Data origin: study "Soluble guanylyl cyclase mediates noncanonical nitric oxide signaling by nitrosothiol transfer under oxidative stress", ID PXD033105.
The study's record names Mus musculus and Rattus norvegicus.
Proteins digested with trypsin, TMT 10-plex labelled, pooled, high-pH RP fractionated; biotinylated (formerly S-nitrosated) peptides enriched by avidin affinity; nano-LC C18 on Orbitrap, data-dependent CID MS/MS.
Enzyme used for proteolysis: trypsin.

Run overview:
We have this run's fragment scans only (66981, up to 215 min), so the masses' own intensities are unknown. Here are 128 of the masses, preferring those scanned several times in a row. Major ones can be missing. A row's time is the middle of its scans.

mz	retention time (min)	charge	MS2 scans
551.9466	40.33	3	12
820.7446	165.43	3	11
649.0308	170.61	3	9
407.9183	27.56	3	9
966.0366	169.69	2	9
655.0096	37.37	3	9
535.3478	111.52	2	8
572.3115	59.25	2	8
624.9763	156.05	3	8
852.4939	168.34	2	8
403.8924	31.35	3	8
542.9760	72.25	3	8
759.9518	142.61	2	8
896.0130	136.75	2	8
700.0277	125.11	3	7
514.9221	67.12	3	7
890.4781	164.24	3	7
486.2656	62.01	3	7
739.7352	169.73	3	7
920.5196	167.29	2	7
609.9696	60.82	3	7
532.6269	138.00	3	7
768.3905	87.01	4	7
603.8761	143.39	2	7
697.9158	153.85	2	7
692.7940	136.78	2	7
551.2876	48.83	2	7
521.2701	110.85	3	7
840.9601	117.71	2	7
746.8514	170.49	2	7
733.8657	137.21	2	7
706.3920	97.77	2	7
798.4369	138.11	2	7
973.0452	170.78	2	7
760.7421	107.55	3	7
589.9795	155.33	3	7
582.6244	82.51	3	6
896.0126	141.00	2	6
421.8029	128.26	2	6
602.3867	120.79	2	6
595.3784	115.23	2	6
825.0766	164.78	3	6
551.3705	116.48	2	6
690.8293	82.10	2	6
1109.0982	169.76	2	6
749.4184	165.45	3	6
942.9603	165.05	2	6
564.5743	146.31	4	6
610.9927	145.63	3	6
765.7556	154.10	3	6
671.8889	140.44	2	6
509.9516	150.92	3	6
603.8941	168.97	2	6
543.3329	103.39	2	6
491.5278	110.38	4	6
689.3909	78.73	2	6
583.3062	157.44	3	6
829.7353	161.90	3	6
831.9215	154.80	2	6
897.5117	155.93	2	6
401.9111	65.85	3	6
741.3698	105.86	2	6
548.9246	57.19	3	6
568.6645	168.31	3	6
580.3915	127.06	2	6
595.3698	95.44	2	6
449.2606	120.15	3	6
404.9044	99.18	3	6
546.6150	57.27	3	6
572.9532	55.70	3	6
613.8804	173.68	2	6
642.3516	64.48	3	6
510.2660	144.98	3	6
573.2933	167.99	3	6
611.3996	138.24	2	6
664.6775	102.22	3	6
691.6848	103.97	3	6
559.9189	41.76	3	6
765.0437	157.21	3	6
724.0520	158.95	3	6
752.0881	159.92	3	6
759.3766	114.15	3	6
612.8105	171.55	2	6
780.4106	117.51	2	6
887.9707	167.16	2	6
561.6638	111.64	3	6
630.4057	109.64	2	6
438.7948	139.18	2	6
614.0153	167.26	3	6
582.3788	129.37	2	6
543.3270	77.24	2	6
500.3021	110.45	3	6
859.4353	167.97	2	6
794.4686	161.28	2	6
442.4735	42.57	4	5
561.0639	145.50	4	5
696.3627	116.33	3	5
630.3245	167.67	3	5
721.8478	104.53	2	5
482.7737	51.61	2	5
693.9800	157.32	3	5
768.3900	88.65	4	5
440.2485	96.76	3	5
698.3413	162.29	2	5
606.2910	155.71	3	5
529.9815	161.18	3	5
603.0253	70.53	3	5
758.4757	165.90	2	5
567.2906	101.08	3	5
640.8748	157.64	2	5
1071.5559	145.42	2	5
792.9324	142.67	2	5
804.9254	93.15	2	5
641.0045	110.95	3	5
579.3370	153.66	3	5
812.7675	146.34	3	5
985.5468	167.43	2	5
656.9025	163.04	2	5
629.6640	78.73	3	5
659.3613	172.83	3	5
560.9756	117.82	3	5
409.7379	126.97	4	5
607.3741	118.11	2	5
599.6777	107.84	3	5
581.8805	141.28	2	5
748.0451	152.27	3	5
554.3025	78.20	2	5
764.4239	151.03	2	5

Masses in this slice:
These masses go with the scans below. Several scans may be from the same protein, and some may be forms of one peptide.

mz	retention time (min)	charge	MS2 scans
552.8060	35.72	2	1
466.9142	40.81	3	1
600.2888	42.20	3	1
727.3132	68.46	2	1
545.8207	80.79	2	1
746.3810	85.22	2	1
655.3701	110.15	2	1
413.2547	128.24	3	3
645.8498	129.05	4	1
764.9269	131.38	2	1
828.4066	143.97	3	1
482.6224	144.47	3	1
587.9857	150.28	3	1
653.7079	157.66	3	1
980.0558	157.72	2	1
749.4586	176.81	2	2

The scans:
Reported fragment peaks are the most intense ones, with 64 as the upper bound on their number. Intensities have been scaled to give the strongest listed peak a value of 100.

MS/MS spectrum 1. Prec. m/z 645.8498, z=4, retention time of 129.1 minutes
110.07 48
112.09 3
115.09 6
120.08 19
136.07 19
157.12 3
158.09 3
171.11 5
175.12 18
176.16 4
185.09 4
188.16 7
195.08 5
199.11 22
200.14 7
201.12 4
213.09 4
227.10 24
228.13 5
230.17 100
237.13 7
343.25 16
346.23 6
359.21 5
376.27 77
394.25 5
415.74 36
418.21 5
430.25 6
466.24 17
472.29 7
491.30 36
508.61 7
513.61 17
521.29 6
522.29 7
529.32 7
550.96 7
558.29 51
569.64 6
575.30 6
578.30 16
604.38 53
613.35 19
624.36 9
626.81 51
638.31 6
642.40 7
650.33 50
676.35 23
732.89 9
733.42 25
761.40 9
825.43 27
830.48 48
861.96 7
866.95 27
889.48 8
Fragment matches: intact tag (230.17); y1 (376.27); y3 (604.38); b9²⁺ (626.81); b8²⁺ (558.29); b4 (650.33); imm(H) (110.07); y5 (830.48); y5²⁺ (415.74); y2 (491.30); b13²⁺ (825.43); b14-H2O²⁺ (866.95); y4 (733.42); int. EP (227.10); b10²⁺ (676.35); int. TP (199.11); imm(F) (120.08); int. PRPD (466.24); b11²⁺ (732.89); b12²⁺ (761.40); int. HV (237.13); a2 (346.23); b3 (521.29); b9³⁺ (418.21); int. LG (171.11); int. PD (213.09); int. PD-CO (185.09); imm(R-NH3) (112.09)
First choice: (+229.16)-GSFEPRPDHVLGQTPEIDK(+229.16) - confident, 99%
Source protein: Leucine-rich repeat flightless-interacting protein 1 (Lrrfip1, Q66HF9, Rattus norvegicus)

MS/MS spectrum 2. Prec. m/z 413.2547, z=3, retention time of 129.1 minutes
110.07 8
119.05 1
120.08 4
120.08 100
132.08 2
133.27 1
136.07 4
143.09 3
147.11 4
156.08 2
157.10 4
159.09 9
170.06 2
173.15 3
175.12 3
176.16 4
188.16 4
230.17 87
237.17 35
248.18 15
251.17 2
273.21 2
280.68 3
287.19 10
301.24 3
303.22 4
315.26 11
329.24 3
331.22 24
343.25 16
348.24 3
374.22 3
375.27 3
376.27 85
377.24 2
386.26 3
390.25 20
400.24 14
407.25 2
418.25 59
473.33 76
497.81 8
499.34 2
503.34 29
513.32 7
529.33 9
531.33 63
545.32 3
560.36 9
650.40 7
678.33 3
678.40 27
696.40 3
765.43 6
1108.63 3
Fragment matches: imm(F) (120.08); intact tag (230.17); y1 (376.27); y2 (473.33); b3 (531.33); b2 (418.25); y2²⁺ (237.17); a3 (503.34); b4 (678.40); b1 (331.22); a2 (390.25); b2-H2O (400.24); y3 (560.36); b3-H2O (513.32); a4 (650.40); b5 (765.43); a1 (303.22); y3²⁺ (280.68); precursor-H2O³⁺ (407.25)
First choice: (+229.16)-TSLFSPK(+229.16) - confident, 99%
Source protein: Nucleoporin NDC1 (Ndc1, Q6AXN4, Rattus norvegicus)

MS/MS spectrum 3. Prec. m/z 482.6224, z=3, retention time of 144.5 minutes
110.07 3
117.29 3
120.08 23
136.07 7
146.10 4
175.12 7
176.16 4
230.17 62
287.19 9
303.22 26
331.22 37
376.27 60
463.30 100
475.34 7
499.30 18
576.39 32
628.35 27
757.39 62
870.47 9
Fragment matches: no assignments
First choice: unassigned

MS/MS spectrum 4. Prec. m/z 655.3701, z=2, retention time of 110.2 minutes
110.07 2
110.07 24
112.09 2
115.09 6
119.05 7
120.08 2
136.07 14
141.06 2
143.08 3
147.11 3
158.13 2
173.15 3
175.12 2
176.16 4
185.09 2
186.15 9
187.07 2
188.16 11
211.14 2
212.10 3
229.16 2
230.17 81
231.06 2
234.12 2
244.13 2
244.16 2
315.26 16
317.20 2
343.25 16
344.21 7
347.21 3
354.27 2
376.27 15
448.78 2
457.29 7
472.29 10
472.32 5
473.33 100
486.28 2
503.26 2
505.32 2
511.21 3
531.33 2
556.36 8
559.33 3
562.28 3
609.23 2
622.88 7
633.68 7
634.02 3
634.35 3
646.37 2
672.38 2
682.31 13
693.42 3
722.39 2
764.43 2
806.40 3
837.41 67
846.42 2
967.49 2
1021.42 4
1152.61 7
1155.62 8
Fragment matches: y2 (473.33); intact tag (230.17); b5 (837.41); a1 (315.26); b1 (343.25); y1 (376.27); imm(Y) (136.07); b2 (472.29); b3 (559.33); precursor-H2O²⁺ (646.37); y6 (967.49); b4 (722.39); a3 (531.33)
First choice: (+229.16)-IESYDPK(+229.16) - confident, 99%
Source protein: Signal-induced proliferation-associated 1-like protein 2 (Sipa1l2, Q80TE4, Mus musculus)

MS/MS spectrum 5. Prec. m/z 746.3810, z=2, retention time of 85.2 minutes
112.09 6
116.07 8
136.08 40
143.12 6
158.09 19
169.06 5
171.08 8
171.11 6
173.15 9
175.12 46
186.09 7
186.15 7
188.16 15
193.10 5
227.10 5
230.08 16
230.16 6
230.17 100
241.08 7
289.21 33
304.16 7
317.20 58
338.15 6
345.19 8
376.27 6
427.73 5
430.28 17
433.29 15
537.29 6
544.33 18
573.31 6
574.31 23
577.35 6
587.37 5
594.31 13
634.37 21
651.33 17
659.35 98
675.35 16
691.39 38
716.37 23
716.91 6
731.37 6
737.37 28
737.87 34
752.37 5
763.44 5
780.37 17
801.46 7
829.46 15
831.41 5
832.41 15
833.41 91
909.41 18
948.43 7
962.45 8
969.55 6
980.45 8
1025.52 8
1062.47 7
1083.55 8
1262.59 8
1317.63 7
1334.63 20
Fragment matches: intact tag (230.17); b4 (659.35); y8 (833.41); b1 (317.20); y1 (175.12); precursor-NH3²⁺ (737.87); a1 (289.21); precursor-H2O²⁺ (737.37); b5 (716.37); y1-NH3 (158.09); b3 (544.33); b2 (430.28); int. ND (230.08); b6 (829.46); b9-H2O (1083.55); int. GQ (186.09); y10 (1062.47); y2 (304.16); a6 (801.46); b11 (1317.63); y9 (948.43); int. GL (171.11); imm(R-NH3) (112.09); int. GL-CO (143.12)
First choice: (+229.16)-SLNDGLGQSSER - confident, 99%
Source protein: Leucine-rich repeat flightless-interacting protein 1 (Lrrfip1, Q66HF9, Rattus norvegicus)

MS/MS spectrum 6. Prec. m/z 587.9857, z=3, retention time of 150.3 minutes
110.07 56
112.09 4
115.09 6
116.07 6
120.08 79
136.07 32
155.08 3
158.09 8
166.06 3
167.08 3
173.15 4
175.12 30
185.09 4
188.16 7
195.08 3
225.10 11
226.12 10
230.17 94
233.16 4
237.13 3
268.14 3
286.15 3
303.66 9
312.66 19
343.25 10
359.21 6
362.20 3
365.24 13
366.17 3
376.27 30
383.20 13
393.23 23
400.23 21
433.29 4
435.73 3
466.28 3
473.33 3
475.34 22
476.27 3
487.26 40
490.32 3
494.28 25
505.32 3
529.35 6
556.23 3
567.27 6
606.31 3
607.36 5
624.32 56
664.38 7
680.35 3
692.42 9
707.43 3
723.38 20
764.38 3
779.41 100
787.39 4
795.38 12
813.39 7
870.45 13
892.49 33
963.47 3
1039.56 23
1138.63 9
Fragment matches: b5 (779.41); intact tag (230.17); imm(F) (120.08); y5 (624.32); imm(H) (110.07); y4 (487.26); b6 (892.49); imm(Y) (136.07); y1 (175.12); b2 (494.28); b1 (393.23); b7 (1039.56); y3 (400.23); y6 (723.38); y5²⁺ (312.66); a1 (365.24); y3-NH3 (383.20); y7 (870.45); int. HS (225.10); int. PQ (226.12); b8 (1138.63); y5-H2O²⁺ (303.66); y1-NH3 (158.09); b4 (664.38); b3 (607.36); imm(R-NH3) (112.09); int. SP (185.09); b2-H2O (476.27); y6²⁺ (362.20); y7²⁺ (435.73); int. VH (237.13); a2 (466.28); y5-H2O (606.31); y2-NH3 (286.15); int. SP-H2O (167.08)
First choice: (+229.16)-YTIGDIFVHSPQR - confident, 99%
Source protein: Signal-induced proliferation-associated 1-like protein 2 (Sipa1l2, Q80TE4, Mus musculus)

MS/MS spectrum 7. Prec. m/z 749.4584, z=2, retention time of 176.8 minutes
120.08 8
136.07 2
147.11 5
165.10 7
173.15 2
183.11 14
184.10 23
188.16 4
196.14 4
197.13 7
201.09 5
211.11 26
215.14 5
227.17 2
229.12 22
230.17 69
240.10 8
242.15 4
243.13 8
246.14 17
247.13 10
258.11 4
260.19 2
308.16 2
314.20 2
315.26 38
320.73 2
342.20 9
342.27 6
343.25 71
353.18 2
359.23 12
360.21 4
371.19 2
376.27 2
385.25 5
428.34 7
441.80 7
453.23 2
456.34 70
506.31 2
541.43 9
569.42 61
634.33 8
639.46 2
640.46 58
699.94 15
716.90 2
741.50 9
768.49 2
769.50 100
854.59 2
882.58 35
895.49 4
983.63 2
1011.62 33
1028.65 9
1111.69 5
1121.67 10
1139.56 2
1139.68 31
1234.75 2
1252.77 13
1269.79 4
Fragment matches: no assignments
First choice: none found

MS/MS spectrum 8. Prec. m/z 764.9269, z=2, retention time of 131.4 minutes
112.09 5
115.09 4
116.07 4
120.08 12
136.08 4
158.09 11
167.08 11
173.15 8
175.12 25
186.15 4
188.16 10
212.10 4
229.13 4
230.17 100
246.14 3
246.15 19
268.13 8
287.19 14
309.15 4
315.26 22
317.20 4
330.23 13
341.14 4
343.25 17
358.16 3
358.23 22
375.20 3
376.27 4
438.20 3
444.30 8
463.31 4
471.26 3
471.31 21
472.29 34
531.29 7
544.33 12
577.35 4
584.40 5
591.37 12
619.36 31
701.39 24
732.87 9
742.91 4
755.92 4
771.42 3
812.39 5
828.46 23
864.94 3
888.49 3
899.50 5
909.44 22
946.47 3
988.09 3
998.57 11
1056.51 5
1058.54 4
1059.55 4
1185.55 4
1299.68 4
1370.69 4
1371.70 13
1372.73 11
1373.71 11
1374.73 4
Fragment matches: intact tag (230.17); y1 (175.12); y7 (701.39); b6 (828.46); b2 (358.23); b3 (471.31); y2 (246.15); b1 (287.19); a2 (330.23); b8 (998.57); y1-NH3 (158.09); y5 (531.29); imm(R-NH3) (112.09); b4 (584.40); b7 (899.50); precursor-H2O²⁺ (755.92); y10 13C (1059.55); y10 (1058.54); y2-NH3 (229.13); int. LED (358.16)
First choice: (+229.16)-GAILEDAVPSTAR - confident, 99%
Source protein: Signal-induced proliferation-associated 1-like protein 2 (Sipa1l2, Q80TE4, Mus musculus)

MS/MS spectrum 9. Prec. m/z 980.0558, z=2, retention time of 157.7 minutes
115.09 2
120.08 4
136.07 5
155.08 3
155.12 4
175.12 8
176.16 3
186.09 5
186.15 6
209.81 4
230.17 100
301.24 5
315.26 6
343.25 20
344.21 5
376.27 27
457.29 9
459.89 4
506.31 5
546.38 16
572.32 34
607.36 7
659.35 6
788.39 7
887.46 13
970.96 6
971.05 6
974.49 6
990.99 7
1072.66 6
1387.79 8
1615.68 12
Fragment matches: intact tag (230.17); b4 (572.32); y1 (376.27); y3 (546.38); b7 (887.46); b3 (457.29); y12 (1387.79); b6 (788.39); precursor-H2O²⁺ (971.05); y9 (1072.66); b5 (659.35); b8 (974.49); b2 (344.21)
First choice: (+229.16)-GGLDSEVSGPTALGIK(+229.16) - confident, 99%
Source protein: Leucine-rich repeat flightless-interacting protein 1 (Lrrfip1, Q66HF9, Rattus norvegicus)

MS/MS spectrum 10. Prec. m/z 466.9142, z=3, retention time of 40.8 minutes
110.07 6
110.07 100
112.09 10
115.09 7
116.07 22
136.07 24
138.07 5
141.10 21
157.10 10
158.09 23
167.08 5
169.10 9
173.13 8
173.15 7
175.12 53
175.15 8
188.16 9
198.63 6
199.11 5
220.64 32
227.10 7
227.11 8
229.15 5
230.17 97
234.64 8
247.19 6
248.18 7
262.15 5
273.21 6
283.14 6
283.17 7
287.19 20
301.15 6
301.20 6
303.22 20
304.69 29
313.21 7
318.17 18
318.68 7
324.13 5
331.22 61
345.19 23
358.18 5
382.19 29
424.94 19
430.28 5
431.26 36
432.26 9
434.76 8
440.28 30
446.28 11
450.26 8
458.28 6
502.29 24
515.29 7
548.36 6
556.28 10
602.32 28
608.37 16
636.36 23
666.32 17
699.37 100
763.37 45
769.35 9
Fragment matches: imm(H) (110.07); y7-CH4SO (699.37); intact tag (230.17); b1 (331.22); y1 (175.12); y7 (763.37); a2 (440.28); y7²⁺ (382.19); y6-CH4SO (602.32); b4 (636.36); y1-NH3 (158.09); a1 (303.22); y6 (666.32); a4 (608.37); imm(R-NH3) (112.09); y4 (432.26); b2²⁺ (234.64); b2-H2O (450.26); b4²⁺ (318.68); y5-CH4SO (515.29); b3²⁺ (283.17)
First choice: (+229.16)-THPAPSM(+15.99)GSLR - confident, 99%
Source protein: Signal-induced proliferation-associated 1-like protein 2 (Sipa1l2, Q80TE4, Mus musculus)

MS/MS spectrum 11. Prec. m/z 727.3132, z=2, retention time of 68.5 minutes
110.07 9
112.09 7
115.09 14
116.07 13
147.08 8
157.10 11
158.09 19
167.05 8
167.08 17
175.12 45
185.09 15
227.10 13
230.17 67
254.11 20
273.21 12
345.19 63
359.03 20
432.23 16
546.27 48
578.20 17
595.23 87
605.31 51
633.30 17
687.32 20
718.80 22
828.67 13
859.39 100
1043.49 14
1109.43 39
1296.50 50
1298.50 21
Fragment matches: b6 (859.39); y5 (595.23); intact tag (230.17); b1 (345.19); a4 (605.31); b3 (546.27); y1 (175.12); y10 (1109.43); precursor-NH3²⁺ (718.80); y1-NH3 (158.09); b4 (633.30); y5-NH3 (578.20); int. SP-H2O (167.08); b2 (432.23); int. SP (185.09); b8 (1043.49); int. PE (227.10); int. SP-CO (157.10); imm(R-NH3) (112.09)
First choice: (+229.16)-DSNSPEPSSC(+45.99)R - confident, 99%
Source protein: Leucine-rich repeat flightless-interacting protein 1 (Lrrfip1, Q66HF9, Rattus norvegicus)

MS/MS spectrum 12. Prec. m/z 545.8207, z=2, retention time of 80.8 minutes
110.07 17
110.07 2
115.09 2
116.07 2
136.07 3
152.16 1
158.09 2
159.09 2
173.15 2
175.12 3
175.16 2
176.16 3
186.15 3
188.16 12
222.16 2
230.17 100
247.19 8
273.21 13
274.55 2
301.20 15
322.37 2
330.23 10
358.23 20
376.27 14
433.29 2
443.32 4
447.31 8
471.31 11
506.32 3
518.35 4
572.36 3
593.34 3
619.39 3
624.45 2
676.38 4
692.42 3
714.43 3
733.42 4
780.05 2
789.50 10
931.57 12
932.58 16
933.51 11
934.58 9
Fragment matches: intact tag (230.17); b1 (358.23); b2 (471.31); a1 (330.23); a2 (443.32); b3 (572.36); y1 (175.12); y1-NH3 (158.09)
First choice: (+229.16)-QITGMRR - possible, 50%
Source protein: BEN domain-containing protein 7 (Bend7, Q8BSV3, Mus musculus), if the peptide is right

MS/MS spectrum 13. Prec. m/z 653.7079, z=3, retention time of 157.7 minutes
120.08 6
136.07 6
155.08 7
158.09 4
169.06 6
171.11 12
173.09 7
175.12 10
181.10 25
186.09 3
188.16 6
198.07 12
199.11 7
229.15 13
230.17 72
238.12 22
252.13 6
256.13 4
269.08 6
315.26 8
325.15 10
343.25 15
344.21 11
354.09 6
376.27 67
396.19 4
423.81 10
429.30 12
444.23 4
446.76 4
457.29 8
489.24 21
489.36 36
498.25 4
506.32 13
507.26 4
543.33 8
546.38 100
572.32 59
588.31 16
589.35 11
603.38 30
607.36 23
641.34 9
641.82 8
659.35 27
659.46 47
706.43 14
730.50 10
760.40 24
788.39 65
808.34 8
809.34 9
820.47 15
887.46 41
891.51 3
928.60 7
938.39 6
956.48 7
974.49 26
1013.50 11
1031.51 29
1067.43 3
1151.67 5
The same neutral mass as scan 9, in a different charge state and at about the same time. The peaks in common include scan 9's b3, b4, b5, b6, b7, b8, y1 and y3.
Fragment matches: y3 (546.38); intact tag (230.17); y1 (376.27); b6 (788.39); b4 (572.32); y4 (659.46); b7 (887.46); y2 (489.36); b9 (1031.51); b5 (659.35); b8 (974.49); int. PT-H2O (181.10); a6 (760.40); int. GPT-H2O (238.12); int. GL (171.11); a3 (429.30); b2 (344.21); b9-H2O (1013.50); y5 (730.50); b5-H2O (641.34); b3 (457.29); int. GP (155.08); int. PT (199.11); y7 (928.60); b8-H2O (956.48); int. TA (173.09); int. GPT (256.13)
First choice: (+229.16)-GGLDSEVSGPTALGIK(+229.16) - confident, 99%
Source protein: Leucine-rich repeat flightless-interacting protein 1 (Lrrfip1, Q66HF9, Rattus norvegicus)

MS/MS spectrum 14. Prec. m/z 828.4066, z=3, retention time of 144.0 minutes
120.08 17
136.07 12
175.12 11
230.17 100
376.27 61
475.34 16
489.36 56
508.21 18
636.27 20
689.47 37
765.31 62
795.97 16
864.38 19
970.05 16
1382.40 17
Fragment matches: intact tag (230.17); b4 (765.31); y1 (376.27); y2 (489.36); y4 (689.47); b3 (636.27); b5 (864.38); b2 (508.21)
First choice: (+229.16)-C(+45.99)EQEVQSQDQENTSILK(+229.16) - probable, 90%
Source protein: Leucine-rich repeat flightless-interacting protein 1 (Lrrfip1, Q66HF9, Rattus norvegicus)

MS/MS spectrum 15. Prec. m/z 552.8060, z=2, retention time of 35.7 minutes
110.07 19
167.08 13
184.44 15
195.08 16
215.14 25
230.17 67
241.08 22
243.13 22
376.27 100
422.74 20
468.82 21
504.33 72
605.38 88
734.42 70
Fragment matches: y1 (376.27); intact tag (230.17); a2 (215.14); b2 (243.13); y7-H2O²⁺ (422.74)
First choice: (+42.01)-SLASGPSSK(+229.16) - possible, 55%
Source protein: Leucine-rich repeat-containing protein 52 (Lrrc52, Q5M8M9, Mus musculus), if the peptide is right

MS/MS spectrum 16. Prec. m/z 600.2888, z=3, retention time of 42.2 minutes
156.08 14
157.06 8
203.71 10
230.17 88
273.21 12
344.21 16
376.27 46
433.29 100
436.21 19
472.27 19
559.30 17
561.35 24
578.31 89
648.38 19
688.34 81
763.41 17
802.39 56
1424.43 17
Fragment matches: y2 (433.29); intact tag (230.17); b4 (688.34); b5 (802.39); y1 (376.27); y3 (561.35); b2 (472.27); y4 (648.38); b3 (559.30); y5 (763.41); b1 (344.21)
First choice: (+229.16)-NQSENSM(+15.99)DSQGK(+229.16) - confident, 99%
Source protein: Leucine-rich repeat flightless-interacting protein 1 (Lrrfip1, Q66HF9, Rattus norvegicus)

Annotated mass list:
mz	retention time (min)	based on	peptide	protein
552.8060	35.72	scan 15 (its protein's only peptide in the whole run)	(+42.01)-SLASGPSSK(+229.16) (uncertain)	Lrrc52, if the peptide is right (rests on one peptide)
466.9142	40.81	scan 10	(+229.16)-THPAPSM(+15.99)GSLR	Sipa1l2
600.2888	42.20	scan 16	(+229.16)-NQSENSM(+15.99)DSQGK(+229.16)	Lrrfip1
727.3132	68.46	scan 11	(+229.16)-DSNSPEPSSC(+45.99)R	Lrrfip1
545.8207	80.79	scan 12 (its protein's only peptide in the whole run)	(+229.16)-QITGMRR (uncertain)	Bend7, if the peptide is right (rests on one peptide)
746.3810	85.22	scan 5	(+229.16)-SLNDGLGQSSER	Lrrfip1
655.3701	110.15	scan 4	(+229.16)-IESYDPK(+229.16)	Sipa1l2
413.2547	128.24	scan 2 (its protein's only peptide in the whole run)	(+229.16)-TSLFSPK(+229.16)	Ndc1 (rests on one peptide)
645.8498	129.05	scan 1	(+229.16)-GSFEPRPDHVLGQTPEIDK(+229.16)	Lrrfip1
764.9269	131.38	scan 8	(+229.16)-GAILEDAVPSTAR	Sipa1l2
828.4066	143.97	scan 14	(+229.16)-C(+45.99)EQEVQSQDQENTSILK(+229.16)	Lrrfip1
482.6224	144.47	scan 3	unknown	-
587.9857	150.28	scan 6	(+229.16)-YTIGDIFVHSPQR	Sipa1l2
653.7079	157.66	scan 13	(+229.16)-GGLDSEVSGPTALGIK(+229.16)	Lrrfip1
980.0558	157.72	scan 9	(+229.16)-GGLDSEVSGPTALGIK(+229.16)	Lrrfip1
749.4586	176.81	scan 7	unknown	-

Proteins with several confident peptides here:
- Scans 1, 5, 9, 11, 13, 14 and 16: 6 peptides of Leucine-rich repeat flightless-interacting protein 1 (Lrrfip1, Q66HF9, Rattus norvegicus). These scans cover residues 311-327, 345-383, 392-410 and 458-469 of its 738 residues.
- Scans 4, 6, 8 and 10: 4 peptides of Signal-induced proliferation-associated 1-like protein 2 (Sipa1l2, Q80TE4, Mus musculus). These scans cover residues 140-152, 218-224, 546-558 and 1533-1543 of its 1722 residues.